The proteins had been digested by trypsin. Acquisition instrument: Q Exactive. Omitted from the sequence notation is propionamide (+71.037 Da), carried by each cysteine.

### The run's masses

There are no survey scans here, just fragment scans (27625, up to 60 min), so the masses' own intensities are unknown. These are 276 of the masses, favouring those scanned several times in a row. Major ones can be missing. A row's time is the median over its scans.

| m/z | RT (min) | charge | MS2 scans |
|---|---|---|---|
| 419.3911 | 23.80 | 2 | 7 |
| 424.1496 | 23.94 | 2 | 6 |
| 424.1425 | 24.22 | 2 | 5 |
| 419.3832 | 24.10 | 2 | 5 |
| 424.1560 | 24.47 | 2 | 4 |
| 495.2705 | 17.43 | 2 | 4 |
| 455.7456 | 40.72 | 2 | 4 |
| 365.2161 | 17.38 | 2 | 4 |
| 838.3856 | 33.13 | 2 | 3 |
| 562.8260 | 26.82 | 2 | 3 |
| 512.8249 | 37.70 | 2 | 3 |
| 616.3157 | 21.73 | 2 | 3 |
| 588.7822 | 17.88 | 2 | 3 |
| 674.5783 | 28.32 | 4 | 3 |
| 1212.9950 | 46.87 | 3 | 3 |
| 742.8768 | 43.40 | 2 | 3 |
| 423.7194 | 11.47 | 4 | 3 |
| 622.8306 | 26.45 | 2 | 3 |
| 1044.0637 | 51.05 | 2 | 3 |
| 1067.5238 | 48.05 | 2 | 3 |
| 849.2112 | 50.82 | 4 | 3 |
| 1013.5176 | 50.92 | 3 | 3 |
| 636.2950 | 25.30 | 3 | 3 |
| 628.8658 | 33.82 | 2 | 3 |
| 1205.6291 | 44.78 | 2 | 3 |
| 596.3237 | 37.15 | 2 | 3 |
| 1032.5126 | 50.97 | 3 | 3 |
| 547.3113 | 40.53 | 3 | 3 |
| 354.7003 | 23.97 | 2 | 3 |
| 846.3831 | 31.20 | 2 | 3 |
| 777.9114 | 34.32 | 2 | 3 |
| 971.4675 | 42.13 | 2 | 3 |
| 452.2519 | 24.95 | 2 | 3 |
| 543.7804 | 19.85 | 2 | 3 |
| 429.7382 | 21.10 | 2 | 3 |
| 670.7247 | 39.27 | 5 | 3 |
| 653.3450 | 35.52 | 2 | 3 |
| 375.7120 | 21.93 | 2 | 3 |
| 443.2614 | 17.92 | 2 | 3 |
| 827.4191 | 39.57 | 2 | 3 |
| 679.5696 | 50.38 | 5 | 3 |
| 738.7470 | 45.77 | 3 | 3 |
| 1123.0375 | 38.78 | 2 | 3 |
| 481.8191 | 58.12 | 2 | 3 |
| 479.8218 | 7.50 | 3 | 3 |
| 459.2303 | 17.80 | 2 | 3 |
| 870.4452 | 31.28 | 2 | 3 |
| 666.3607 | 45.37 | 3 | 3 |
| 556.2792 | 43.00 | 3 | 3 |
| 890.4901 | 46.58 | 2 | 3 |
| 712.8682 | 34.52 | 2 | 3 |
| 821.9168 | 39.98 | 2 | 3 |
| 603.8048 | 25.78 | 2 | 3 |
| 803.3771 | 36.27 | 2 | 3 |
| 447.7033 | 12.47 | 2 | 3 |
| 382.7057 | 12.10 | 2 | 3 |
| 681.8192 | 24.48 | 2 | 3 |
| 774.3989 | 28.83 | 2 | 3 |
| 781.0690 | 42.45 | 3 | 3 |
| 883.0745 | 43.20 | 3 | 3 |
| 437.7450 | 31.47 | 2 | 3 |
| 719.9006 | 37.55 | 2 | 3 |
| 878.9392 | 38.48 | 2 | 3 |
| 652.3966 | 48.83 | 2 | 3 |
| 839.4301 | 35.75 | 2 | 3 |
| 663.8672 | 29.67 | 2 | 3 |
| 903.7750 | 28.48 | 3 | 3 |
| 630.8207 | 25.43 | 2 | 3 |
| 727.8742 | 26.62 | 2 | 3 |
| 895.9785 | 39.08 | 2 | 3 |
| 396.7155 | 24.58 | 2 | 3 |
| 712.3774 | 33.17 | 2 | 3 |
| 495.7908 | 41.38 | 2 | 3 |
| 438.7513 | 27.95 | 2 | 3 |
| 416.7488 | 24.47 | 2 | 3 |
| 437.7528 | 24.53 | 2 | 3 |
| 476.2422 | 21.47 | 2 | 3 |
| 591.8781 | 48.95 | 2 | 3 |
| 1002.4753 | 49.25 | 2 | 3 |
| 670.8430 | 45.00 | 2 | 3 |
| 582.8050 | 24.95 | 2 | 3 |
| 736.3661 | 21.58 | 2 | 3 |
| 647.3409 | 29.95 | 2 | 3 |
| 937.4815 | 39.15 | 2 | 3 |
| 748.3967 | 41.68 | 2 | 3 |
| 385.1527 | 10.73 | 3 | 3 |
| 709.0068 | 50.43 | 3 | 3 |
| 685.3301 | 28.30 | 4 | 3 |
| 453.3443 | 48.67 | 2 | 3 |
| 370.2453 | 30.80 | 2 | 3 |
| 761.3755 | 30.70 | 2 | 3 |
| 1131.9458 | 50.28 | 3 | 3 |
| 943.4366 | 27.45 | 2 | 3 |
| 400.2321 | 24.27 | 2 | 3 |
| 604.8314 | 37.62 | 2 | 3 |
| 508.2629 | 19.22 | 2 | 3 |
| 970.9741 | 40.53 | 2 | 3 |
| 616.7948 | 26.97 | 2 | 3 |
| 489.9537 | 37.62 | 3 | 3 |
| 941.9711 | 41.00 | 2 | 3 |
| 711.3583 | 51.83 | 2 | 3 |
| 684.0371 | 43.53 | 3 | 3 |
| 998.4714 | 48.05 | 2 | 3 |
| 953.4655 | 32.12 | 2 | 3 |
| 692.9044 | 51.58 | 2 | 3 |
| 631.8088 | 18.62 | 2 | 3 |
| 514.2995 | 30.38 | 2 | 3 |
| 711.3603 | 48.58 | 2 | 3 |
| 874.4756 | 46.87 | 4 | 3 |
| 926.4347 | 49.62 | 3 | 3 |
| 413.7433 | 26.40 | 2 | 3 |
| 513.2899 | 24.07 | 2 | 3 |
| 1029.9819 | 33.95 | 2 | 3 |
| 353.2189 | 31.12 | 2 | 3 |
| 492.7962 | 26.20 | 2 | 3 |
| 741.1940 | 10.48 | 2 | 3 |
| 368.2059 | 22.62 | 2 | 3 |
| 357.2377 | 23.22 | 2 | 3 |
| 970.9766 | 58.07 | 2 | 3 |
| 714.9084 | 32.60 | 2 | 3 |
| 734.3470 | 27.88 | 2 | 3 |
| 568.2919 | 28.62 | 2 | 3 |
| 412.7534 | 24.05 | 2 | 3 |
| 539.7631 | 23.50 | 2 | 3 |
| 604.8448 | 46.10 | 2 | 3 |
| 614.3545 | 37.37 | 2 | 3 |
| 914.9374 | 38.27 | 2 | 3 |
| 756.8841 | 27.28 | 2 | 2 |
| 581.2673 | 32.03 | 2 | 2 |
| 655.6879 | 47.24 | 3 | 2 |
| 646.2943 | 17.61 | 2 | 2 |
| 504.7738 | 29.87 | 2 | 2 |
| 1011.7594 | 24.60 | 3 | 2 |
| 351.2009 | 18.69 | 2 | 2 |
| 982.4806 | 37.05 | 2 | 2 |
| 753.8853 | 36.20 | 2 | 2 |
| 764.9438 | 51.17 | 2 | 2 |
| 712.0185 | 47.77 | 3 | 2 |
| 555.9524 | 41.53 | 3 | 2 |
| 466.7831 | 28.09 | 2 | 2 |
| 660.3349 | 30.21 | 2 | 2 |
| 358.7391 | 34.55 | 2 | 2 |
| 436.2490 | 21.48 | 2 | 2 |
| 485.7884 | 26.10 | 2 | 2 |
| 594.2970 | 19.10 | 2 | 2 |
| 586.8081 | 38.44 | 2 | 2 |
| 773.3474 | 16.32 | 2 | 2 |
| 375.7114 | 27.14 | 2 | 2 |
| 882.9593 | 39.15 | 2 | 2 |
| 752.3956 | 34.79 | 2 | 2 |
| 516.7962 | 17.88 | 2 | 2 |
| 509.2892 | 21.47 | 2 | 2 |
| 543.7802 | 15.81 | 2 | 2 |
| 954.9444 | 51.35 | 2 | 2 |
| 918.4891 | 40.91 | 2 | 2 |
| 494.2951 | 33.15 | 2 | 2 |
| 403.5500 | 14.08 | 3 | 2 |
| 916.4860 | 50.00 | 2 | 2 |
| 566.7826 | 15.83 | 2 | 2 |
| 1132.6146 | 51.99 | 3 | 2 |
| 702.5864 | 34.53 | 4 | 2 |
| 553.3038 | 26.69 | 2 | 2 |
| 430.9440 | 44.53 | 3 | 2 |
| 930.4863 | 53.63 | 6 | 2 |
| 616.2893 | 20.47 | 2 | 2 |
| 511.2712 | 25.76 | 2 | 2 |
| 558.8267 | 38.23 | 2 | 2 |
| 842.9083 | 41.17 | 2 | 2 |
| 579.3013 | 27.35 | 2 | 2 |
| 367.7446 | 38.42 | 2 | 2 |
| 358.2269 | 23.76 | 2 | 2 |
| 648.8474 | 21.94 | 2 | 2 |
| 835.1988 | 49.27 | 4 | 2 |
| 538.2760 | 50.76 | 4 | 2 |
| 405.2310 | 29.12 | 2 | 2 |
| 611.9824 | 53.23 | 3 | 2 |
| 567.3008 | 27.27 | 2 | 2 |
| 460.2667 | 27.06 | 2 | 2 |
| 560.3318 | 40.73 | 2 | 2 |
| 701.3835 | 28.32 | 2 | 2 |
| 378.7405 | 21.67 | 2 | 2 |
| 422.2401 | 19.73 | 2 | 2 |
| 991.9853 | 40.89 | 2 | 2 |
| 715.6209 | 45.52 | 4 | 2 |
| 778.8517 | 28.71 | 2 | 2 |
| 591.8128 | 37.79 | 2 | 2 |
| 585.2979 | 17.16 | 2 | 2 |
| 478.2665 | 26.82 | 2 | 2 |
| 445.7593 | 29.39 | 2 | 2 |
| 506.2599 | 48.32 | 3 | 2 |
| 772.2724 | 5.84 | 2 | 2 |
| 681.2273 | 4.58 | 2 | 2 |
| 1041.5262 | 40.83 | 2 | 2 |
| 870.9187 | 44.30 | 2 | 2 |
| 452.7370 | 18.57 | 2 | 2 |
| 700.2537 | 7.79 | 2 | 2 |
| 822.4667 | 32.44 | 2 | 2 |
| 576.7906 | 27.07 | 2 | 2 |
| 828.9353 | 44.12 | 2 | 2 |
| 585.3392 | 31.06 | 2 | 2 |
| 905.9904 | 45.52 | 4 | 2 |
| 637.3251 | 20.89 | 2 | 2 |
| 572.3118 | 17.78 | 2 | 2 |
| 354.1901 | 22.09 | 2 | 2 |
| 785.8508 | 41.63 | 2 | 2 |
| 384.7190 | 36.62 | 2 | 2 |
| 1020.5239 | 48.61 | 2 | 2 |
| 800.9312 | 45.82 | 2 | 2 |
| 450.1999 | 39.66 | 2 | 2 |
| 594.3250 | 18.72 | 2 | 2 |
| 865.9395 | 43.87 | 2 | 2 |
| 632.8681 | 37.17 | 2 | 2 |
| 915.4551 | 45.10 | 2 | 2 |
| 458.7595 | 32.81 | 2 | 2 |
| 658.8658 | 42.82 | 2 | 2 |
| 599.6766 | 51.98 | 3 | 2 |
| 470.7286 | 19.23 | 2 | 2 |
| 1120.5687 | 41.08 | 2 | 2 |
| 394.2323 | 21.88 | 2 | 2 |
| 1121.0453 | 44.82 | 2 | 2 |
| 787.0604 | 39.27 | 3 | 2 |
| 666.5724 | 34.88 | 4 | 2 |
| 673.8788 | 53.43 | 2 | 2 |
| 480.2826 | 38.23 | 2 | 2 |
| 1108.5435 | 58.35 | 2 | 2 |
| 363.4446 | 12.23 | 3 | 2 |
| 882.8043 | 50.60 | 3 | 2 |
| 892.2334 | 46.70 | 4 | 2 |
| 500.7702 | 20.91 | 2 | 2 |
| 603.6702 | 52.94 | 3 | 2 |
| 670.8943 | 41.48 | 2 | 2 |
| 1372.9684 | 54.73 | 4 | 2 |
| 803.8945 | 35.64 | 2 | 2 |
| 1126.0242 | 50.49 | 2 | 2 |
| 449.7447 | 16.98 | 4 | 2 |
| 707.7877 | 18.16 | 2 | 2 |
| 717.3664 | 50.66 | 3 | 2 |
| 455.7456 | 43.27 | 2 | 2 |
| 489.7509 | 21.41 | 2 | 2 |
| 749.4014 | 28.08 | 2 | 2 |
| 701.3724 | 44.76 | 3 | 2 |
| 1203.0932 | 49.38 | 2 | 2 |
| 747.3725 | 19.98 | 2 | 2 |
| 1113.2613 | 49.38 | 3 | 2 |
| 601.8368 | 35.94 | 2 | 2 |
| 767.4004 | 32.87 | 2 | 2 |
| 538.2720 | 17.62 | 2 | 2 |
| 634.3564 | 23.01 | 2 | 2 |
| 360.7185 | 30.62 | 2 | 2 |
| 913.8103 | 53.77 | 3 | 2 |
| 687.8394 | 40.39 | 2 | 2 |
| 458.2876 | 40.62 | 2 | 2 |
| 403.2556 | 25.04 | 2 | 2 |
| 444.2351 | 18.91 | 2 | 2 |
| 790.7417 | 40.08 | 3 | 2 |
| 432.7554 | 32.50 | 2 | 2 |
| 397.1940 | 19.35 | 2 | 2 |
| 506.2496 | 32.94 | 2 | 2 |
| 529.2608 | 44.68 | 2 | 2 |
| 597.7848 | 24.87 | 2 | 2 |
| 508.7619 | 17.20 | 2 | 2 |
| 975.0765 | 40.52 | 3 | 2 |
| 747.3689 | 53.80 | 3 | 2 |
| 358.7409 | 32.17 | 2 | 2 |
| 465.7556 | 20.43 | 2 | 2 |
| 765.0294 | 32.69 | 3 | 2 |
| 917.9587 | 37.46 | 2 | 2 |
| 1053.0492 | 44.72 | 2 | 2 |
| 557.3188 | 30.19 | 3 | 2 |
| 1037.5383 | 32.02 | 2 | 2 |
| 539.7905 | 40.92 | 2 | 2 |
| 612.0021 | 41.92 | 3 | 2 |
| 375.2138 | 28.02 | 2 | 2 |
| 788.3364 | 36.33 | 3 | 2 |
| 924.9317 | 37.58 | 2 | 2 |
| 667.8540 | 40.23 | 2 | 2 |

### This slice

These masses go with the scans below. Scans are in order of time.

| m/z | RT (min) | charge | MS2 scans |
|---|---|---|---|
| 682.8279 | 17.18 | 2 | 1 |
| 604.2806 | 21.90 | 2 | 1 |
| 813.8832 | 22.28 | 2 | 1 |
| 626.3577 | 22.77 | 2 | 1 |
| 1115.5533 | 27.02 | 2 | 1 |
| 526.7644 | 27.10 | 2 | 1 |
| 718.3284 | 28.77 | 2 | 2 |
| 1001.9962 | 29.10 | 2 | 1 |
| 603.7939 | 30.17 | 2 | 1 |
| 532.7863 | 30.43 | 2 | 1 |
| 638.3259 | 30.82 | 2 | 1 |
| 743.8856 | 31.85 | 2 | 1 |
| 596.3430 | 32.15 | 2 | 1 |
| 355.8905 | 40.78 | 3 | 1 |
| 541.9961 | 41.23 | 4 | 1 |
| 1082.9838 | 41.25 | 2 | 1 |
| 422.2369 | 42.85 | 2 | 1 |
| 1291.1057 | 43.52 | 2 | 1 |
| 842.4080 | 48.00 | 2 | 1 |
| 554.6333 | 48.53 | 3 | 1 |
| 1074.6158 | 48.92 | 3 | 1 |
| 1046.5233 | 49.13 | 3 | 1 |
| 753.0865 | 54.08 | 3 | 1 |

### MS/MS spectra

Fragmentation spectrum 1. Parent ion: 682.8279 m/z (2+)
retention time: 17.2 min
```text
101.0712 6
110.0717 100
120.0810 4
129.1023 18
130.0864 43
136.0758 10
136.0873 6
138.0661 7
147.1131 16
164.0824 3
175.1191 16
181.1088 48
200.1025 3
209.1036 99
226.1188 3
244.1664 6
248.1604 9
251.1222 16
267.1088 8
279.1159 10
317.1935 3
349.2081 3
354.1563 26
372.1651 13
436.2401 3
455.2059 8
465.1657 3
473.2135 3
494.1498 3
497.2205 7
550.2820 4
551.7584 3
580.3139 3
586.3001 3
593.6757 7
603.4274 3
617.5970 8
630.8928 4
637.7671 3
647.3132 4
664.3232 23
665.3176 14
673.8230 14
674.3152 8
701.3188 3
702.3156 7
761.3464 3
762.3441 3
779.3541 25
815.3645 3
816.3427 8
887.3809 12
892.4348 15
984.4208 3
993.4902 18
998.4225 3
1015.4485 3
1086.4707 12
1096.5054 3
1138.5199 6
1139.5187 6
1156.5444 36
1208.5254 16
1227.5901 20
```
Best match: HAYTLN[+0.9840]NNSTTK
Conf.: very likely, 95%
Could also be: nothing close
Marked peaks:
- 110.0717: immonium H
- 129.1023: y1-H2O
- 130.0864: y1-NH3
- 136.0758: immonium Y
- 147.1131: y1
- 181.1088: a2
- 209.1036: b2
- 248.1604: y2
- 349.2081: y3
- 354.1563: b3-H2O
- 372.1651: b3
- 436.2401: y4
- 455.2059: b4-H2O
- 473.2135: b4
- 550.2820: y5
- 586.3001: b5
- 664.3232: y6
- 673.8230: prec-H2O++
- 674.3152: prec-NH3++
- 701.3188: b6
- 761.3464: y7-H2O
- 779.3541: y7
- 815.3645: b7
- 892.4348: y8
- 993.4902: y9
- 998.4225: b9-H2O
- 1139.5187: y10-NH3
- 1156.5444: y10
- 1227.5901: y11

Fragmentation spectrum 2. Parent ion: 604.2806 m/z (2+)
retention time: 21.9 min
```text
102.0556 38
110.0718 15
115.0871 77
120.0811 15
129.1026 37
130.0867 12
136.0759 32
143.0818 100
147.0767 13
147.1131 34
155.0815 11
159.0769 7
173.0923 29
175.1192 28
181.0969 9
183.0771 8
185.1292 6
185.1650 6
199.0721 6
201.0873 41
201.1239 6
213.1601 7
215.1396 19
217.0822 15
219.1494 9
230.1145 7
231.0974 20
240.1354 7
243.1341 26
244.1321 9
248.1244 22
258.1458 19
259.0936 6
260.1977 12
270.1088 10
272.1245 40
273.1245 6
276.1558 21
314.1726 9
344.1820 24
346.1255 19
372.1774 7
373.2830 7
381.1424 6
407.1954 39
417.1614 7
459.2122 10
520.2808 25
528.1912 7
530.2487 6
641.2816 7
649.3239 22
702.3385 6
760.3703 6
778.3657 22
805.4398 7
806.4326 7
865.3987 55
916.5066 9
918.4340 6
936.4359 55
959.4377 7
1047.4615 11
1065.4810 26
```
Best match: AAEASEELMEK
Conf.: near certain, 99%
Could also be: nothing close
Marked peaks:
- 102.0556: immonium E
- 115.0871: a2
- 129.1026: y1-H2O
- 130.0867: y1-NH3
- 143.0818: b2
- 147.1131: y1
- 159.0769: AS internal
- 173.0923: AE-CO internal
- 183.0771: AE-H2O internal
- 199.0721: SE-H2O internal
- 201.0873: AE internal
- 215.1396: EL-CO internal
- 217.0822: SE internal
- 231.0974: EE-CO internal
- 243.1341: EL internal
- 244.1321: a3
- 258.1458: y2-H2O
- 259.0936: EE internal
- 272.1245: b3
- 276.1558: y2
- 346.1255: SEE internal
- 372.1774: EEL internal
- 407.1954: y3
- 417.1614: EASE internal
- 459.2122: SEEL internal
- 520.2808: y4
- 649.3239: y5
- 778.3657: y6
- 865.3987: y7
- 918.4340: y8-H2O
- 936.4359: y8
- 1047.4615: y9-H2O
- 1065.4810: y9

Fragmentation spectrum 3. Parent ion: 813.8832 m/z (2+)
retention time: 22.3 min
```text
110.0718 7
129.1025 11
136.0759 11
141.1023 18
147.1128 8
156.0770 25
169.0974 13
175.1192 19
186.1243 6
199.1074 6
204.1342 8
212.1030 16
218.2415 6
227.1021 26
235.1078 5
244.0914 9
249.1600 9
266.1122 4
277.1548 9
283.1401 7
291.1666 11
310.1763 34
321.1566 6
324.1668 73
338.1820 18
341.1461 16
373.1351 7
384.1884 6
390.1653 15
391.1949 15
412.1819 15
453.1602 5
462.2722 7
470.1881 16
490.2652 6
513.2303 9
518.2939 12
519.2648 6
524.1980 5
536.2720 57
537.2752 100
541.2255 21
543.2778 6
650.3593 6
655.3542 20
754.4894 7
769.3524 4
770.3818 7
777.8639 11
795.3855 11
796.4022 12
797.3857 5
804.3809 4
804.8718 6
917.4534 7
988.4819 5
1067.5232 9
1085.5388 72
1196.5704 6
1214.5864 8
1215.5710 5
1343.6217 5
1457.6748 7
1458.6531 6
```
Best match: APNEEPAFDHGGISGK with an M+1 precursor
Conf.: very likely, 90%
Could also be: nothing close
Marked peaks:
- 110.0718: immonium H
- 129.1025: y1-H2O
- 141.1023: a2
- 147.1128: y1
- 169.0974: b2
- 186.1243: y2-H2O
- 204.1342: y2
- 266.1122: b3-NH3
- 283.1401: b3
- 291.1666: y3
- 341.1461: PNE internal
- 373.1351: NEE internal
- 384.1884: a4
- 412.1819: b4
- 470.1881: PNEE internal
- 513.2303: a5
- 518.2939: y6
- 524.1980: b5-NH3
- 541.2255: b5
- 543.2778: y11++
- 655.3542: y7
- 769.3524: y15-NH3++
- 770.3818: y8
- 777.8639: y15++
- 804.3809: prec-H2O++
- 804.8718: prec-NH3++
- 917.4534: y9
- 988.4819: y10
- 1067.5232: y11-H2O
- 1085.5388: y11
- 1196.5704: y12-H2O
- 1214.5864: y12
- 1343.6217: y13
- 1457.6748: y14

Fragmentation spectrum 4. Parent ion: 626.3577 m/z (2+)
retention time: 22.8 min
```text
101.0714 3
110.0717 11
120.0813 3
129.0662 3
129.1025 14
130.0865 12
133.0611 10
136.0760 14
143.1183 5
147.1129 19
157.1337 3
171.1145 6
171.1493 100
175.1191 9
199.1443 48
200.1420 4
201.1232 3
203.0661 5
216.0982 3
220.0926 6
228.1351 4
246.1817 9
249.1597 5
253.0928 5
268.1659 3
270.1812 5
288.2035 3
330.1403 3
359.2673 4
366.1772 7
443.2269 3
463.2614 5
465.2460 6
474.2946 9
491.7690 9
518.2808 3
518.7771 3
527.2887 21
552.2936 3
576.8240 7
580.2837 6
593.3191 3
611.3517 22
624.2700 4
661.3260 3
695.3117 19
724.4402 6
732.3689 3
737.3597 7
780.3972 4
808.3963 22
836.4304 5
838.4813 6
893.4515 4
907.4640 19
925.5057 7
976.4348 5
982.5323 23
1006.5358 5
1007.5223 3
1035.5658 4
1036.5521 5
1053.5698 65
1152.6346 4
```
Best match: VVAGSNIHDIVK
Conf.: near certain, 99%
Could also be: nothing close
Marked peaks:
- 101.0714: AG-CO internal
- 110.0717: immonium H
- 129.0662: AG internal
- 129.1025: y1-H2O
- 130.0865: y1-NH3
- 143.1183: VA-CO internal
- 147.1129: y1
- 171.1145: VA internal
- 171.1493: a2
- 199.1443: b2
- 216.0982: AGS internal
- 228.1351: NI internal
- 246.1817: y2
- 253.0928: HD internal
- 270.1812: b3
- 330.1403: AGSN internal
- 359.2673: y3
- 366.1772: IHD internal
- 463.2614: y8++
- 465.2460: HDIV internal
- 474.2946: y4
- 491.7690: y9++
- 518.2808: y10-H2O++
- 518.7771: y10-NH3++
- 527.2887: y10++
- 576.8240: y11++
- 611.3517: y5
- 724.4402: y6
- 838.4813: y7
- 893.4515: b9
- 925.5057: y8
- 982.5323: y9
- 1006.5358: b10
- 1035.5658: y10-H2O
- 1036.5521: y10-NH3
- 1053.5698: y10
- 1152.6346: y11

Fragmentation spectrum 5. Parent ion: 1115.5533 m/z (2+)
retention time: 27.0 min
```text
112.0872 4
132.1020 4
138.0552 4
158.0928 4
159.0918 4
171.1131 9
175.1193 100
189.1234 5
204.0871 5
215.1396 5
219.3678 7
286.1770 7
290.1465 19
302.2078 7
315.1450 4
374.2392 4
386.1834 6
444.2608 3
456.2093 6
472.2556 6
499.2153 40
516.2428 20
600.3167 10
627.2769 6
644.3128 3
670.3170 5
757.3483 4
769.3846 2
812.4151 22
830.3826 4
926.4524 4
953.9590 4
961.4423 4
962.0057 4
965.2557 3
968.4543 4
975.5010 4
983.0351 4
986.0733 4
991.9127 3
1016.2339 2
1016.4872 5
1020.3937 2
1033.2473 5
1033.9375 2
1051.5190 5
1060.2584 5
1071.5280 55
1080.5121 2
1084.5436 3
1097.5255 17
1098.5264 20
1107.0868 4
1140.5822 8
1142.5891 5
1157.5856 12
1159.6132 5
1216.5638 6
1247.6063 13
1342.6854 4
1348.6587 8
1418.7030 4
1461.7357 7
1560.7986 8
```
Best match: GGAQADGIVITPSHNPPEDGGIK
Conf.: very likely, 90%
Could also be: nothing close
Marked peaks:
- 158.0928: a3
- 374.2392: y4
- 644.3128: b14-NH3++
- 670.3170: b8
- 769.3846: b9
- 812.4151: y8
- 926.4524: y9
- 1247.6063: y12
- 1348.6587: y13
- 1418.7030: b15
- 1461.7357: y14
- 1560.7986: y15

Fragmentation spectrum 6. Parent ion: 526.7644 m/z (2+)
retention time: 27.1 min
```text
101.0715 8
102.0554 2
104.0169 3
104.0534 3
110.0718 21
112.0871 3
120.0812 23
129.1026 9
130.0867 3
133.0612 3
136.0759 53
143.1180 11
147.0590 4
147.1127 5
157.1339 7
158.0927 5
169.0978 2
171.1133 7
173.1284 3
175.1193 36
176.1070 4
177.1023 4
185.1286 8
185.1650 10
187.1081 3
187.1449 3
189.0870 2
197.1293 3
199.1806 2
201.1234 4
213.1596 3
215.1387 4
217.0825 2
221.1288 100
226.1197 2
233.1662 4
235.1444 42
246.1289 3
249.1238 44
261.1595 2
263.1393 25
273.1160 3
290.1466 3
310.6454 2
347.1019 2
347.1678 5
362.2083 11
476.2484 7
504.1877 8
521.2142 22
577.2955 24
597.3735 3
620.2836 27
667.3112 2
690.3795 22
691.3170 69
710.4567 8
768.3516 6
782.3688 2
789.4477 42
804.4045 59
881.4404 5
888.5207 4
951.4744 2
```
Best match: TFIAVCGDR
Conf.: near certain, 99%
Could also be: nothing close
Marked peaks:
- 112.0871: immonium R-NH3
- 120.0812: immonium F
- 143.1180: AV-CO internal
- 157.1339: IA-CO internal
- 158.0927: y1-NH3
- 171.1133: AV internal
- 175.1193: y1
- 185.1286: IA internal
- 221.1288: a2
- 233.1662: FI-CO internal
- 249.1238: b2
- 261.1595: FI internal
- 290.1466: y2
- 310.6454: y5++
- 347.1019: CGD internal
- 347.1678: y3
- 362.2083: b3
- 504.1877: y4-NH3
- 521.2142: y4
- 620.2836: y5
- 691.3170: y6
- 804.4045: y7
- 951.4744: y8
Likely co-fragmented peptide: YVVITSVDR, 2+, precursor 526.30. Ions: b2 263.1393, y4 476.2484, y5 577.2955, y6 690.3795, y7 789.4477, y8 888.5207

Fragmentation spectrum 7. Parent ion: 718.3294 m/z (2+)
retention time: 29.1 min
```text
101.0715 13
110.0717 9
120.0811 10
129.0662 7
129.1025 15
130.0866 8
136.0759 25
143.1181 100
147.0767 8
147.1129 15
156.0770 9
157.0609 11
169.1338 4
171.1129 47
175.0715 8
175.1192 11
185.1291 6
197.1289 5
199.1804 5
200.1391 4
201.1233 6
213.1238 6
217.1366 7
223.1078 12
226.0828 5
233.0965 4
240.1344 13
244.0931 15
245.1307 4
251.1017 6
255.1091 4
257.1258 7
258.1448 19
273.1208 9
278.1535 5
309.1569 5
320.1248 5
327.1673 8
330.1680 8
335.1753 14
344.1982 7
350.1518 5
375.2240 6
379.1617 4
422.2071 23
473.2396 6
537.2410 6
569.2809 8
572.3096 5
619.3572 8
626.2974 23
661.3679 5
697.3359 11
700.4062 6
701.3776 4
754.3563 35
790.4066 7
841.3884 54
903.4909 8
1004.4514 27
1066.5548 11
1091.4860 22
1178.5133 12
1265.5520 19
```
Best match: GISSSYSGAGFSGMK
Conf.: near certain, 99%
Could also be: nothing close
Marked peaks:
- 101.0715: GA-CO internal
- 120.0811: immonium F
- 129.0662: GA internal
- 129.1025: y1-H2O
- 130.0866: y1-NH3
- 136.0759: immonium Y
- 143.1181: a2
- 147.0767: SS-CO internal
- 147.1129: y1
- 157.0609: SS-H2O internal
- 171.1129: b2
- 175.0715: SS internal
- 201.1233: IS internal
- 223.1078: SY-CO internal
- 240.1344: b3-H2O
- 251.1017: SY internal
- 258.1448: b3
- 273.1208: SGAG internal
- 278.1535: y2
- 327.1673: b4-H2O
- 335.1753: y3
- 379.1617: YSGA internal
- 422.2071: y4
- 537.2410: y11-H2O++
- 569.2809: y5
- 626.2974: y6
- 697.3359: y7
- 754.3563: y8
- 841.3884: y9
- 1004.4514: y10
- 1091.4860: y11
- 1178.5133: y12
- 1265.5520: y13

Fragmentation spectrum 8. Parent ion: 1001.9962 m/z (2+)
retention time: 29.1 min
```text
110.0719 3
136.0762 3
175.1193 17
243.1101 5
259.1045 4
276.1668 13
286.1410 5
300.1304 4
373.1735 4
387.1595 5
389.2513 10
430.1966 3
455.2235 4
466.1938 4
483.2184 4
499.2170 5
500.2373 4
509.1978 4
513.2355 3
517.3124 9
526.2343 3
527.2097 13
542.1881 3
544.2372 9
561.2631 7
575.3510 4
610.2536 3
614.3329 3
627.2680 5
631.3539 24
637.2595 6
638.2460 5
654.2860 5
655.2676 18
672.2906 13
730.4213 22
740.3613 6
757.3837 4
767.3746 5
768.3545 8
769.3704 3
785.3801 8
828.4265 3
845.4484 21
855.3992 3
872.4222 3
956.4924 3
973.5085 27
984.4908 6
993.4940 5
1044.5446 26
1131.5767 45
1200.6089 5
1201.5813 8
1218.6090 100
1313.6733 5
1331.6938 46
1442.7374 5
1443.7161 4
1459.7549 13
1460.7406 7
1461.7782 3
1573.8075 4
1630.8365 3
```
Best match: LGDSGNQLSSAQDVNQLTR
Conf.: near certain, 99%
Could also be: nothing close
Marked peaks:
- 175.1193: y1
- 243.1101: NQ internal
- 259.1045: SGN internal
- 276.1668: y2
- 286.1410: b3
- 300.1304: GNQ internal
- 373.1735: b4
- 389.2513: y3
- 430.1966: b5
- 517.3124: y4
- 527.2097: b6-NH3
- 544.2372: b6
- 614.3329: y5-NH3
- 631.3539: y5
- 654.2860: b7-H2O
- 655.2676: b7-NH3
- 672.2906: b7
- 730.4213: y6
- 757.3837: a8
- 767.3746: b8-H2O
- 768.3545: b8-NH3
- 785.3801: b8
- 828.4265: y7-NH3
- 845.4484: y7
- 973.5085: y8
- 1044.5446: y9
- 1131.5767: y10
- 1200.6089: y11-H2O
- 1201.5813: y11-NH3
- 1218.6090: y11
- 1313.6733: y12-H2O
- 1331.6938: y12
- 1442.7374: y13-NH3
- 1459.7549: y13
- 1573.8075: y14

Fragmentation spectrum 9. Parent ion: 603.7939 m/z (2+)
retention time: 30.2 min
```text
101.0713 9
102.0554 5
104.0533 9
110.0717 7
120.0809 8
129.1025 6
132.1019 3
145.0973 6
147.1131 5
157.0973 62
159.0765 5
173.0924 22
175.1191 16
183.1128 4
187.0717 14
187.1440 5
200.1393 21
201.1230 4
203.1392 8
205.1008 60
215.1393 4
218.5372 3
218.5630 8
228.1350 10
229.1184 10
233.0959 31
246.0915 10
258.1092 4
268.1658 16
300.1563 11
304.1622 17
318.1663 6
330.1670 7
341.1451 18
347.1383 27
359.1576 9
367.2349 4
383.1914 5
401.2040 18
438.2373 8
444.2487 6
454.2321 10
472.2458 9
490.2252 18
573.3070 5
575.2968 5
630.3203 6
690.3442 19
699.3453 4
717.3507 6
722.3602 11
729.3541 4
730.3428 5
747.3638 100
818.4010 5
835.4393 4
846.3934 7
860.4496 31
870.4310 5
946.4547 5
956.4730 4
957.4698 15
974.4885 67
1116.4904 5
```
Best match: TMNLGSLGEER
Conf.: near certain, 99%
Could also be: nothing close
Marked peaks:
- 102.0554: immonium E
- 104.0533: immonium M
- 159.0765: GE-CO internal
- 175.1191: y1
- 183.1128: SL-H2O internal
- 187.0717: GE internal
- 200.1393: NL-CO internal
- 201.1230: SL internal
- 205.1008: a2
- 228.1350: NL internal
- 233.0959: b2
- 246.0915: MN internal
- 300.1563: LGE internal
- 304.1622: y2
- 347.1383: b3
- 490.2252: y4
- 690.3442: y6
- 699.3453: b7-H2O
- 729.3541: y7-H2O
- 730.3428: y7-NH3
- 747.3638: y7
- 860.4496: y8
- 956.4730: y9-H2O
- 957.4698: y9-NH3
- 974.4885: y9

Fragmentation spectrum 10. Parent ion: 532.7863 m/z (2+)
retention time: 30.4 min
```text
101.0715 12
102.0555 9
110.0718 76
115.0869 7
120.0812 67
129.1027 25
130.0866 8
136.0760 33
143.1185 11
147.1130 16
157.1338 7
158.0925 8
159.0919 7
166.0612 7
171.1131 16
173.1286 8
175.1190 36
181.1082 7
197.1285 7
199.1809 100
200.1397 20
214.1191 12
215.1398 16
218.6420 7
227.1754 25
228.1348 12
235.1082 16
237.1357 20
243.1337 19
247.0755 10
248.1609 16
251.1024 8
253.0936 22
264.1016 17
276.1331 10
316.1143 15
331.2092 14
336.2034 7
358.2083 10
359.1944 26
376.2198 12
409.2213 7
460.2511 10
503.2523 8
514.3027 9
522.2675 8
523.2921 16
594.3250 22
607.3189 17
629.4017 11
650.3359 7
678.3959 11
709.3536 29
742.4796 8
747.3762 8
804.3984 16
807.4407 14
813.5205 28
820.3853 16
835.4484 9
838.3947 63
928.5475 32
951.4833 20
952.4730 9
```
Best match: LLEDAFQTK
Conf.: near certain, 99%
Could also be: nothing close
Marked peaks:
- 101.0715: immonium Q
- 102.0555: immonium E
- 120.0812: immonium F
- 129.1027: y1-H2O
- 130.0866: y1-NH3
- 147.1130: y1
- 199.1809: a2
- 227.1754: b2
- 248.1609: y2
- 316.1143: EDA internal
- 358.2083: y3-H2O
- 359.1944: y3-NH3
- 376.2198: y3
- 523.2921: y4
- 594.3250: y5
- 709.3536: y6
- 820.3853: y7-H2O
- 838.3947: y7
- 951.4833: y8
Likely co-fragmented peptide: VHVMSHALHYGTSVFEGVR, 4+, precursor 532.27. Ions: y1 175.1190, b2 237.1357, y3 331.2092, b3 336.2034, y4 460.2511, y5 607.3189

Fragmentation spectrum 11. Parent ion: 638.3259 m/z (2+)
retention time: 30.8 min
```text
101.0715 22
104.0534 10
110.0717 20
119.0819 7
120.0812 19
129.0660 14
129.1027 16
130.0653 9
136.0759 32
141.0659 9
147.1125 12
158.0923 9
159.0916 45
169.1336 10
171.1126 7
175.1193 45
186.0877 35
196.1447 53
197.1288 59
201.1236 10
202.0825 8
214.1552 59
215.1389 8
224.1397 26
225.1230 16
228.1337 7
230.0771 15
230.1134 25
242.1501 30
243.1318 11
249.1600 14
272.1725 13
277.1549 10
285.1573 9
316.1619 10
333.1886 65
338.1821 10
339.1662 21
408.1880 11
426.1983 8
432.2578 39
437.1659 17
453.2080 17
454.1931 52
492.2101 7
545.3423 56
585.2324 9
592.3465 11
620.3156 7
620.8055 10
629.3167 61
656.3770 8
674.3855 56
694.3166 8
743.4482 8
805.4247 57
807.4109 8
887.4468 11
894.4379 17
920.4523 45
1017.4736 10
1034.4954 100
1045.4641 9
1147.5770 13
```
Best match: QLNDMELVGTR
Conf.: near certain, 99%
Could also be: nothing close
Marked peaks:
- 101.0715: a1
- 104.0534: immonium M
- 158.0923: y1-NH3
- 175.1193: y1
- 202.0825: ND-CO internal
- 214.1552: a2
- 224.1397: b2-H2O
- 225.1230: b2-NH3
- 228.1337: LN internal
- 230.0771: ND internal
- 242.1501: b2
- 316.1619: y3-NH3
- 333.1886: y3
- 338.1821: b3-H2O
- 339.1662: b3-NH3
- 432.2578: y4
- 453.2080: b4-H2O
- 454.1931: b4-NH3
- 545.3423: y5
- 585.2324: b5-NH3
- 629.3167: prec-H2O++
- 656.3770: y6-H2O
- 674.3855: y6
- 805.4247: y7
- 920.4523: y8
- 1017.4736: y9-NH3
- 1034.4954: y9
- 1147.5770: y10

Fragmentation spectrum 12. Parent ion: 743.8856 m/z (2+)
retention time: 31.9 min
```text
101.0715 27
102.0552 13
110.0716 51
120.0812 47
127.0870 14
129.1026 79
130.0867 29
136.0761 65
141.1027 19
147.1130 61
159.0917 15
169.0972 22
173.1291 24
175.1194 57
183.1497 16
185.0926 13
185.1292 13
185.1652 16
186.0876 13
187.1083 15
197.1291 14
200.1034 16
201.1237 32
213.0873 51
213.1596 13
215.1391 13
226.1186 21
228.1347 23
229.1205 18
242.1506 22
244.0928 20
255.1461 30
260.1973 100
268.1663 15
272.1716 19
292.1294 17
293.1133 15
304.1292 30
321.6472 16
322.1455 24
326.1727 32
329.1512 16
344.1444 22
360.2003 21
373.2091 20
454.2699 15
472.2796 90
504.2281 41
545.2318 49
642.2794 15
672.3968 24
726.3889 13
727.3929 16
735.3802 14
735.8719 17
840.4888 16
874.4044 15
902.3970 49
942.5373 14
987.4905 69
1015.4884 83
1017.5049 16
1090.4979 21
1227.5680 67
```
Best match: RGDSEPPYLPDLK
Conf.: very likely, 85%
Could also be: nothing close
Marked peaks:
- 102.0552: immonium E
- 129.1026: y1-H2O
- 130.0867: y1-NH3
- 136.0761: immonium Y
- 147.1130: y1
- 260.1973: y2
- 321.6472: b6++
- 326.1727: LPD internal
- 329.1512: b3
- 454.2699: y4-H2O
- 472.2796: y4
- 545.2318: b5
- 642.2794: b6
- 735.3802: prec-NH3++
- 874.4044: a8
- 902.3970: b8
- 942.5373: y8
- 987.4905: a9
- 1015.4884: b9
- 1227.5680: b11

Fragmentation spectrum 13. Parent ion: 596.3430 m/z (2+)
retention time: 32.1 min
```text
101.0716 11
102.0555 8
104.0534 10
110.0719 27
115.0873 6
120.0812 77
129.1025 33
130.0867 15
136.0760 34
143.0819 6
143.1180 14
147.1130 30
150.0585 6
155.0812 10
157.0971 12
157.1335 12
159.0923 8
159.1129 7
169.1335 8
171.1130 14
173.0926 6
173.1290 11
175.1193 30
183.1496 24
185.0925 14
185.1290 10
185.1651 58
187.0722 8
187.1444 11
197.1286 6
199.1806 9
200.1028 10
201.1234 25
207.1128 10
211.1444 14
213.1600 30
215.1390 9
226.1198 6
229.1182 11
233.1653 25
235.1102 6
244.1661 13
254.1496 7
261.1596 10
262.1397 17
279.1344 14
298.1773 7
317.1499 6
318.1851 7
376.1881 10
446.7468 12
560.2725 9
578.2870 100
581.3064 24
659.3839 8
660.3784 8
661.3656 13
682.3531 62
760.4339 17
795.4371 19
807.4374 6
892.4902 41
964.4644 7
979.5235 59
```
Best match: VISPITGYVSR
Conf.: near certain, 99%
Could also be: nothing close
Marked peaks:
- 136.0760: immonium Y
- 175.1193: y1
- 185.1651: a2
- 213.1600: b2
- 298.1773: ISP internal
- 446.7468: y8++
- 581.3064: y5
- 682.3531: y6
- 795.4371: y7
- 892.4902: y8
- 979.5235: y9

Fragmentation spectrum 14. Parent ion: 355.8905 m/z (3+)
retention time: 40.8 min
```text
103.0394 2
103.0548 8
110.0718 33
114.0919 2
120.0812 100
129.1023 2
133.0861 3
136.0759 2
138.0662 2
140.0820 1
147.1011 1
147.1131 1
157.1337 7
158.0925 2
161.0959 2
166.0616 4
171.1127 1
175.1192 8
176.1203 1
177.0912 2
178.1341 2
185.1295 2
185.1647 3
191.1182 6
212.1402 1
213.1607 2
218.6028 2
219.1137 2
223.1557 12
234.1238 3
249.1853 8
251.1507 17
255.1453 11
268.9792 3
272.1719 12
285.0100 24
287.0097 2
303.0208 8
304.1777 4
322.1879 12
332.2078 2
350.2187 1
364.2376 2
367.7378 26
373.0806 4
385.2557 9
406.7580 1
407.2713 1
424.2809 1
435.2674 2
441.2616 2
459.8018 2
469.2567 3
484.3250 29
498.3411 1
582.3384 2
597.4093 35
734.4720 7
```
Best match: FALHLVLPR
Conf.: near certain, 99%
Could also be: nothing close
Marked peaks:
- 110.0718: immonium H
- 120.0812: immonium F
- 157.1337: AL-CO internal
- 158.0925: y1-NH3
- 175.1192: y1
- 176.1203: y1 M+1
- 185.1295: AL internal
- 185.1647: LV-CO internal
- 191.1182: a2
- 213.1607: LV internal
- 219.1137: b2
- 223.1557: LH-CO internal
- 251.1507: LH internal
- 255.1453: y2-NH3
- 272.1719: y2
- 322.1879: ALH internal
- 350.2187: prec-NH3+++
- 364.2376: LHL internal
- 367.7378: y6++
- 385.2557: y3
- 424.2809: y7++
- 441.2616: a4
- 459.8018: y8++
- 469.2567: b4
- 484.3250: y4
- 582.3384: b5
- 597.4093: y5
- 734.4720: y6

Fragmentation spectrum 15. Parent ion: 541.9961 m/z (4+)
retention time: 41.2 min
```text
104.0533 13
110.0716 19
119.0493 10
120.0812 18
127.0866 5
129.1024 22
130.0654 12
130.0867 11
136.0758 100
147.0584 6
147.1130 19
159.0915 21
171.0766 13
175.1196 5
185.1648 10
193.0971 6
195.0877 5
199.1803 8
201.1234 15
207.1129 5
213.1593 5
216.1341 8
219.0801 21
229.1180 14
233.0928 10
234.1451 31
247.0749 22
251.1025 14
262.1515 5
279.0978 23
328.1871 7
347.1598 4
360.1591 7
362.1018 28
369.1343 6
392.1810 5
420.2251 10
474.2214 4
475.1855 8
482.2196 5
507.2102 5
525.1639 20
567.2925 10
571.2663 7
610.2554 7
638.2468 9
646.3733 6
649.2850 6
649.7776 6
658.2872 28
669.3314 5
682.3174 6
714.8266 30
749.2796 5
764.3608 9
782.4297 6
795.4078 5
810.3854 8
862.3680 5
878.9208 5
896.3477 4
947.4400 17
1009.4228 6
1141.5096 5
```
Best match: YDMDLVLCGHHQDFWSK
Conf.: near certain, 99%
Could also be: nothing close
Marked peaks:
- 104.0533: immonium M
- 110.0716: immonium H
- 120.0812: immonium F
- 129.1024: y1-H2O
- 130.0867: y1-NH3
- 136.0758: immonium Y
- 147.1130: y1
- 159.0915: immonium W
- 185.1648: LV-CO internal
- 195.0877: GH internal
- 201.1234: DL-CO internal
- 213.1593: LV internal
- 216.1341: y2-H2O
- 219.0801: DM-CO internal
- 229.1180: DL internal
- 234.1451: y2
- 247.0749: DM internal
- 251.1025: a2
- 279.0978: b2
- 328.1871: DLV internal
- 360.1591: MDL internal
- 362.1018: DMD internal
- 369.1343: CGH internal
- 420.2251: y3
- 474.2214: y7++
- 475.1855: DMDL internal
- 482.2196: LCGH internal
- 525.1639: b4
- 567.2925: y4
- 571.2663: y9++
- 610.2554: a5
- 638.2468: b5
- 649.2850: y10-H2O++
- 649.7776: y10-NH3++
- 658.2872: y10++
- 682.3174: y5
- 714.8266: y11++
- 764.3608: y12++
- 810.3854: y6
- 947.4400: y7
- 1141.5096: y9

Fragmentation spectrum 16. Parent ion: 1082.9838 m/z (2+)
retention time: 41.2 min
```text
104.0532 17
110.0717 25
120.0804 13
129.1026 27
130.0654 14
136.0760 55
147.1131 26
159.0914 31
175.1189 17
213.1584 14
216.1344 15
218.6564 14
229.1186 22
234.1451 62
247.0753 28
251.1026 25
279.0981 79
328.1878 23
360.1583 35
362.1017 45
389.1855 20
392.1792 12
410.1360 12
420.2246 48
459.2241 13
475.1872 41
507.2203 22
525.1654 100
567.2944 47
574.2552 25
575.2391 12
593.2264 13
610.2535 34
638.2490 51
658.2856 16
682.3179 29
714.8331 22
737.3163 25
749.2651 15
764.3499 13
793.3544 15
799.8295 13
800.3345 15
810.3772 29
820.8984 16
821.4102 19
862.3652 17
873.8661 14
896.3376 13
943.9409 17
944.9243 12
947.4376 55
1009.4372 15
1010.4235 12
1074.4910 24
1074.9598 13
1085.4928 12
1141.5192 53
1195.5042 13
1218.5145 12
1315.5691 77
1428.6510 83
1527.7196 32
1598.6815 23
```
The same neutral mass as scan 15, at another charge and at about the same time. The peaks in common include that scan's y3, y4, y5, y6, y7, y9, y10++ and y11++.
Best match: YDMDLVLCGHHQDFWSK
Conf.: near certain, 99%
Could also be: nothing close
Marked peaks:
- 104.0532: immonium M
- 110.0717: immonium H
- 120.0804: immonium F
- 129.1026: y1-H2O
- 136.0760: immonium Y
- 147.1131: y1
- 159.0914: immonium W
- 213.1584: LV internal
- 216.1344: y2-H2O
- 229.1186: DL internal
- 234.1451: y2
- 247.0753: DM internal
- 251.1026: a2
- 279.0981: b2
- 328.1878: DLV internal
- 360.1583: MDL internal
- 362.1017: DMD internal
- 410.1360: b3
- 420.2246: y3
- 459.2241: MDLV internal
- 475.1872: DMDL internal
- 525.1654: b4
- 567.2944: y4
- 610.2535: a5
- 638.2490: b5
- 658.2856: y10++
- 682.3179: y5
- 714.8331: y11++
- 737.3163: b6
- 793.3544: y6-NH3
- 799.8295: b13++
- 800.3345: b13++ M+1
- 810.3772: y6
- 820.8984: y13++
- 943.9409: y15++
- 947.4376: y7
- 1141.5192: y9
- 1218.5145: b10
- 1315.5691: y10
- 1428.6510: y11
- 1527.7196: y12
- 1598.6815: b13

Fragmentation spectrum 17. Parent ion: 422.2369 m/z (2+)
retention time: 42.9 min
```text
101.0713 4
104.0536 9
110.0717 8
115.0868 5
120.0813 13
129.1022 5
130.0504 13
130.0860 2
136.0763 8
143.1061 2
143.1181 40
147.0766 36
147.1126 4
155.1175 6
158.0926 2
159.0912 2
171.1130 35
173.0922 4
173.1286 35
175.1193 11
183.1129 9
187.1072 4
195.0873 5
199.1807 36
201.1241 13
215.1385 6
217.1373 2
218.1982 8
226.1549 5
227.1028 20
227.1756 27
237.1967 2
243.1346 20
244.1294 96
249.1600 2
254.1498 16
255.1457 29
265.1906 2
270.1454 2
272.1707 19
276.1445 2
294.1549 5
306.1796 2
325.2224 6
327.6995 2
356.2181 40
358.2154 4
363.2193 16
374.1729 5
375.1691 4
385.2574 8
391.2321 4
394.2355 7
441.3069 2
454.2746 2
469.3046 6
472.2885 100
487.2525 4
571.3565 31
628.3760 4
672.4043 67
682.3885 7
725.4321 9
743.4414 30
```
Best match: LLELMPQ
Conf.: very likely, 95%
Could also be: nothing close
Marked peaks:
- 101.0713: immonium Q
- 104.0536: immonium M
- 130.0504: y1-NH3
- 147.0766: y1
- 199.1807: a2
- 227.1028: y2-NH3
- 227.1756: b2
- 244.1294: y2
- 356.2181: b3
- 374.1729: ELM internal
- 375.1691: y3
- 441.3069: a4
- 469.3046: b4

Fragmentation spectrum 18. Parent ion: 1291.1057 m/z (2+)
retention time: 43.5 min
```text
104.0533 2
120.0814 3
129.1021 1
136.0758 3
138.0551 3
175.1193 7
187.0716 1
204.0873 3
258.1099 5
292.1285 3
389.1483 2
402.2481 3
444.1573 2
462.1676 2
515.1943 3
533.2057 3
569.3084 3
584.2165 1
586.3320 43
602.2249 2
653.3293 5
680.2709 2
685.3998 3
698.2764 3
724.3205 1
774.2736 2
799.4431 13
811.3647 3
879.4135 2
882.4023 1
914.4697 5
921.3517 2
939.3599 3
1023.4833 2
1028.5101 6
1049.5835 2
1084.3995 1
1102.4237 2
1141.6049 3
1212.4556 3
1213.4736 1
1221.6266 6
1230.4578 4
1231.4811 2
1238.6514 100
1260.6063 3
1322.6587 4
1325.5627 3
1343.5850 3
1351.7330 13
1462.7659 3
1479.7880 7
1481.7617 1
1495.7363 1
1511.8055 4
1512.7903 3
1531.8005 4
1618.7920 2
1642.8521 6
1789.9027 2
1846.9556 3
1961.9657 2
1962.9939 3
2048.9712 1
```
Best match: SGMGEASN[+0.9840]GFYQIPLNDNVPSGGIR
Conf.: near certain, 98%
Could also be: nothing close
Marked peaks:
- 104.0533: immonium M
- 120.0814: immonium F
- 136.0758: immonium Y
- 175.1193: y1
- 187.0716: GE internal
- 258.1099: GEA internal
- 292.1285: YQ internal
- 389.1483: MGEA internal
- 402.2481: y4
- 444.1573: b5-H2O
- 462.1676: b5
- 515.1943: b6-H2O
- 533.2057: b6
- 569.3084: y6-NH3
- 586.3320: y6
- 602.2249: b7-H2O
- 653.3293: PLNDNV internal
- 685.3998: y7
- 774.2736: b9-H2O
- 799.4431: y8
- 914.4697: y9
- 921.3517: b10-H2O
- 939.3599: b10
- 1028.5101: y10
- 1084.3995: b11-H2O
- 1102.4237: b11
- 1141.6049: y11
- 1212.4556: b12-H2O
- 1221.6266: y12-NH3
- 1230.4578: b12
- 1238.6514: y12
- 1325.5627: b13-H2O
- 1351.7330: y13
- 1462.7659: y14-NH3
- 1479.7880: y14
- 1642.8521: y15
- 1789.9027: y16
- 1846.9556: y17
- 1961.9657: y18
- 2048.9712: y19

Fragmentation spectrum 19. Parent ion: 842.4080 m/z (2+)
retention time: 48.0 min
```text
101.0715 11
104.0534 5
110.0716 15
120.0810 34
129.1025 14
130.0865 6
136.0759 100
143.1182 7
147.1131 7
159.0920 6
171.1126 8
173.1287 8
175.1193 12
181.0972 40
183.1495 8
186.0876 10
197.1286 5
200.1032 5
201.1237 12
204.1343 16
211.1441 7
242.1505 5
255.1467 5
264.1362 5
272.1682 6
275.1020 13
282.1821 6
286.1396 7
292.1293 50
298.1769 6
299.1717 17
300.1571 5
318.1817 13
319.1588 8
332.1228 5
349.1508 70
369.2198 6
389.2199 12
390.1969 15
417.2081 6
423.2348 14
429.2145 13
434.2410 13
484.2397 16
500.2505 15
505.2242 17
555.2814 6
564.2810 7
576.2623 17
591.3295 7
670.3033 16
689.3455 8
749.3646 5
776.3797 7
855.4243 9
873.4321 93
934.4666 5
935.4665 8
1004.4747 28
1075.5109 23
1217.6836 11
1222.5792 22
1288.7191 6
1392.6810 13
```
Best match: YQGLFAMPSLADADGK
Conf.: near certain, 99%
Could also be: nothing close
Marked peaks:
- 101.0715: immonium Q
- 104.0534: immonium M
- 120.0810: immonium F
- 129.1025: y1-H2O
- 130.0865: y1-NH3
- 136.0759: immonium Y
- 143.1182: GL-CO internal
- 147.1131: y1
- 171.1126: GL internal
- 173.1287: SL-CO internal
- 186.0876: QG internal
- 201.1237: SL internal
- 204.1343: y2
- 264.1362: a2
- 275.1020: b2-NH3
- 292.1293: b2
- 298.1769: PSL internal
- 299.1717: QGL internal
- 300.1571: LAD internal
- 318.1817: GLF internal
- 319.1588: y3
- 332.1228: b3-NH3
- 349.1508: b3
- 389.2199: GLFA internal
- 390.1969: y4
- 429.2145: MPSL internal
- 484.2397: PSLAD internal
- 505.2242: y5
- 555.2814: PSLADA internal
- 576.2623: y6
- 689.3455: y7
- 776.3797: y8
- 855.4243: y9-H2O
- 873.4321: y9
- 1004.4747: y10
- 1075.5109: y11
- 1222.5792: y12
- 1392.6810: y14

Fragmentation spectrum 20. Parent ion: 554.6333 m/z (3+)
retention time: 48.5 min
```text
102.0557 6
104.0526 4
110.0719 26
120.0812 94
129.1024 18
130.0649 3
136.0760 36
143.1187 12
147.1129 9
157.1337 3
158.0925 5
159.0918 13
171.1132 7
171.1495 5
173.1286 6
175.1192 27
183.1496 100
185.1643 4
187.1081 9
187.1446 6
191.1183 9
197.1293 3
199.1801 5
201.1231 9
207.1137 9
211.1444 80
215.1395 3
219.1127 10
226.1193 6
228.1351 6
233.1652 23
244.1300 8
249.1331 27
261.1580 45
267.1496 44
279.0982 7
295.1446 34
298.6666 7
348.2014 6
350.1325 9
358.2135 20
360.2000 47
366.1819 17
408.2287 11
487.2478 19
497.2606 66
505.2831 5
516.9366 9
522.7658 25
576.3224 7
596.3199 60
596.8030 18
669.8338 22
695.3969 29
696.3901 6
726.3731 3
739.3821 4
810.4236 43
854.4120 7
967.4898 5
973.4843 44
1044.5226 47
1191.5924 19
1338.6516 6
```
Best match: IPLFFAYDVVHGQR
Conf.: near certain, 99%
Could also be: nothing close
Marked peaks:
- 110.0719: immonium H
- 120.0812: immonium F
- 136.0760: immonium Y
- 158.0925: y1-NH3
- 175.1192: y1
- 183.1496: a2
- 191.1183: FA-CO internal
- 211.1444: b2
- 219.1127: FA internal
- 233.1652: LF-CO internal
- 249.1331: y4++
- 261.1580: LF internal
- 267.1496: FF-CO internal
- 279.0982: YD internal
- 295.1446: FF internal
- 298.6666: y5++
- 348.2014: y6++
- 350.1325: AYD internal
- 358.2135: PLF internal
- 360.2000: y3
- 366.1819: FFA internal
- 408.2287: LFF internal
- 487.2478: y8++
- 497.2606: y4
- 505.2831: PLFF internal
- 516.9366: y13+++
- 522.7658: y9++
- 576.3224: PLFFA internal
- 669.8338: y11++
- 695.3969: y6
- 726.3731: y12++
- 739.3821: PLFFAY internal
- 810.4236: y7
- 967.4898: b8
- 973.4843: y8
- 1044.5226: y9
- 1191.5924: y10
- 1338.6516: y11

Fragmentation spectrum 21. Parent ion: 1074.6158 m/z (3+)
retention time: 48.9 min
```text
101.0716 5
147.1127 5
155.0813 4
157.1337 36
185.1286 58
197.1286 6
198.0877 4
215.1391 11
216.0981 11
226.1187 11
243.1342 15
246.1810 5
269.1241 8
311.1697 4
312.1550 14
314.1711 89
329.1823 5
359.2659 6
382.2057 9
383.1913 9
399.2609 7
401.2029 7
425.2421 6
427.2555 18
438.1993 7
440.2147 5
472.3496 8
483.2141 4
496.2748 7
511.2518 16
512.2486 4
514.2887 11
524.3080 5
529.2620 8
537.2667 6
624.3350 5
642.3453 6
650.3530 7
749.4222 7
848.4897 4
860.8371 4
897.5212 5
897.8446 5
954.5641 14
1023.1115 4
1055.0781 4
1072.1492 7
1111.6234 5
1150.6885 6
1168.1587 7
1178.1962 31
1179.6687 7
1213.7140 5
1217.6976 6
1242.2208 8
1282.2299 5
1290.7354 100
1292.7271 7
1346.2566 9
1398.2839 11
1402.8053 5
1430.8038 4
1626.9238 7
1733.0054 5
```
Best match: AIEISQPGAPDVLVVTERPVPVPQAGELLVK
Conf.: near certain, 99%
Could also be: nothing close
Marked peaks:
- 101.0716: immonium Q
- 147.1127: y1
- 155.0813: PG internal
- 157.1337: a2
- 185.1286: b2
- 197.1286: PV internal
- 198.0877: SQ-H2O internal
- 215.1391: IE-CO internal
- 216.0981: SQ internal
- 226.1187: QP internal
- 243.1342: IE internal
- 246.1810: y2
- 311.1697: ISQ-H2O internal
- 312.1550: PDV internal
- 314.1711: b3
- 329.1823: ISQ internal
- 359.2659: y3
- 383.1913: APDV internal
- 399.2609: a4
- 425.2421: PDVL internal
- 427.2555: b4
- 438.1993: PGAPD internal
- 472.3496: y4
- 496.2748: b5-H2O
- 514.2887: b5
- 524.3080: PDVLV internal
- 537.2667: PGAPDV internal
- 624.3350: b6-H2O
- 642.3453: b6
- 954.5641: y9
- 1072.1492: y20++
- 1150.6885: y11
- 1178.1962: y22++
- 1213.7140: y23++
- 1242.2208: y24++
- 1282.2299: y25-NH3++
- 1290.7354: y25++
- 1346.2566: y26-NH3++
- 1398.2839: y27++
- 1733.0054: y16

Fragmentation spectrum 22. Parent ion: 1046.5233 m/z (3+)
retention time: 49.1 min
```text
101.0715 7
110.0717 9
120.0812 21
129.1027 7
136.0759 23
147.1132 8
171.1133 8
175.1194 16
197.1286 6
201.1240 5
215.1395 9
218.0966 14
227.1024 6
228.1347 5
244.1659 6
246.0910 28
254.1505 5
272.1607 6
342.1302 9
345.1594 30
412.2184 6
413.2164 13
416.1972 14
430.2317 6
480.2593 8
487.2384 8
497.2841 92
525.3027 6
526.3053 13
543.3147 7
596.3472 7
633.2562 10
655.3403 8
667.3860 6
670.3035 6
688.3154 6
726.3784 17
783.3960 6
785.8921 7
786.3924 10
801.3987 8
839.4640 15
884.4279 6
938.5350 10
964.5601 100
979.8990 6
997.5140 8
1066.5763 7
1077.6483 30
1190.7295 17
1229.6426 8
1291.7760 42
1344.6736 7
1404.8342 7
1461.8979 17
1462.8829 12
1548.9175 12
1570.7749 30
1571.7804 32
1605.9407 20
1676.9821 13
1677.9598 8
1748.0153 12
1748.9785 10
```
Best match: LGLTSAIDAGGGFQNYPEDYQVIAELHEK with an M+2 precursor
Conf.: very likely, 85%
Could also be: nothing close
Marked peaks:
- 101.0715: immonium Q
- 110.0717: immonium H
- 120.0812: immonium F
- 129.1027: y1-H2O
- 136.0759: immonium Y
- 147.1132: y1
- 171.1133: b2
- 254.1505: GLT-H2O internal
- 272.1607: GLT internal
- 342.1302: PED internal
- 413.2164: y3
- 525.3027: b6-H2O
- 526.3053: y4
- 543.3147: b6
- 633.2562: PEDYQ internal
- 655.3403: y5
- 726.3784: y6
- 785.8921: y13++
- 786.3924: y13++ M+1
- 839.4640: y7
- 938.5350: y8
- 1066.5763: y9
- 1229.6426: y10
- 1344.6736: y11
- 1570.7749: y13
- 1571.7804: y13 M+1

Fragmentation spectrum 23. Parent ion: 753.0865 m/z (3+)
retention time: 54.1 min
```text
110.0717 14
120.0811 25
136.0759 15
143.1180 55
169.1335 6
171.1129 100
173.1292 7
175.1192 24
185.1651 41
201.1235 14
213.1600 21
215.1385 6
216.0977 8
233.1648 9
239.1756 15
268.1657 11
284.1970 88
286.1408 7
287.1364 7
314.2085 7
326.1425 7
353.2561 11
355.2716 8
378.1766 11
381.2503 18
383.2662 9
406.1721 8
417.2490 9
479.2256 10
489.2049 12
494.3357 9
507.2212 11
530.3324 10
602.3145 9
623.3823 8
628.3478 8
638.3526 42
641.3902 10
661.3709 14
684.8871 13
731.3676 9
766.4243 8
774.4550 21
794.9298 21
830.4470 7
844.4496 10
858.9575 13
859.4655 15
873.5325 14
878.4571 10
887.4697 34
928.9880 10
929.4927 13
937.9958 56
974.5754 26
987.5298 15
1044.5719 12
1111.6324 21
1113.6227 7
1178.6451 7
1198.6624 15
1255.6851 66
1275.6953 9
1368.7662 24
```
Best match: AVLVTGGAGYIGSHTVLMLLER
Conf.: near certain, 99%
Could also be: nothing close
Marked peaks:
- 110.0717: immonium H
- 136.0759: immonium Y
- 143.1180: a2
- 171.1129: b2
- 173.1292: VT-CO internal
- 175.1192: y1
- 185.1651: VL-CO internal
- 201.1235: VT internal
- 213.1600: VL internal
- 216.0977: TGG internal
- 284.1970: b3
- 287.1364: y2-NH3
- 314.2085: LVT internal
- 355.2716: a4
- 383.2662: b4
- 417.2490: y3
- 530.3324: y4
- 628.3478: y11++
- 661.3709: y5
- 684.8871: y12++
- 766.4243: y13++
- 774.4550: y6
- 794.9298: y14++
- 830.4470: y15++
- 858.9575: y16++
- 859.4655: y16++ M+1
- 878.4571: y17-H2O++
- 887.4697: y17++
- 928.9880: y18-H2O++
- 929.4927: y18-H2O++ M+1
- 937.9958: y18++
- 974.5754: y8
- 987.5298: y19++
- 1111.6324: y9
- 1198.6624: y10
- 1255.6851: y11
- 1368.7662: y12

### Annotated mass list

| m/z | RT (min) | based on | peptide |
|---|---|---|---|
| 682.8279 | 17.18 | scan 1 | HAYTLN[+0.9840]NNSTTK |
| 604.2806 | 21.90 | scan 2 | AAEASEELMEK |
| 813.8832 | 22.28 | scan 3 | APNEEPAFDHGGISGK with an M+1 precursor |
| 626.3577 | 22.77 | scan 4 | VVAGSNIHDIVK |
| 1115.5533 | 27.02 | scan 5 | GGAQADGIVITPSHNPPEDGGIK |
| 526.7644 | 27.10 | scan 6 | TFIAVCGDR |
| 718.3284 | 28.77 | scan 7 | GISSSYSGAGFSGMK |
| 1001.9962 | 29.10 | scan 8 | LGDSGNQLSSAQDVNQLTR |
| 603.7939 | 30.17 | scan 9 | TMNLGSLGEER |
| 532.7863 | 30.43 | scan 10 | LLEDAFQTK |
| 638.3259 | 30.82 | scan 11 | QLNDMELVGTR |
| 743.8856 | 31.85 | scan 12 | RGDSEPPYLPDLK |
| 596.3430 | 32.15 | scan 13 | VISPITGYVSR |
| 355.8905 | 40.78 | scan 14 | FALHLVLPR |
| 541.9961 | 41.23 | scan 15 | YDMDLVLCGHHQDFWSK |
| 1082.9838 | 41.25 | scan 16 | YDMDLVLCGHHQDFWSK |
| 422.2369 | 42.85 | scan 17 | LLELMPQ |
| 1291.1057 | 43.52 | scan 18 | SGMGEASN[+0.9840]GFYQIPLNDNVPSGGIR |
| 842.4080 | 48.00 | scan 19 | YQGLFAMPSLADADGK |
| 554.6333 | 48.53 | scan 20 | IPLFFAYDVVHGQR |
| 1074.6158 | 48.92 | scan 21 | AIEISQPGAPDVLVVTERPVPVPQAGELLVK |
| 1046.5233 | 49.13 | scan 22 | LGLTSAIDAGGGFQNYPEDYQVIAELHEK with an M+2 precursor |
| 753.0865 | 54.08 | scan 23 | AVLVTGGAGYIGSHTVLMLLER |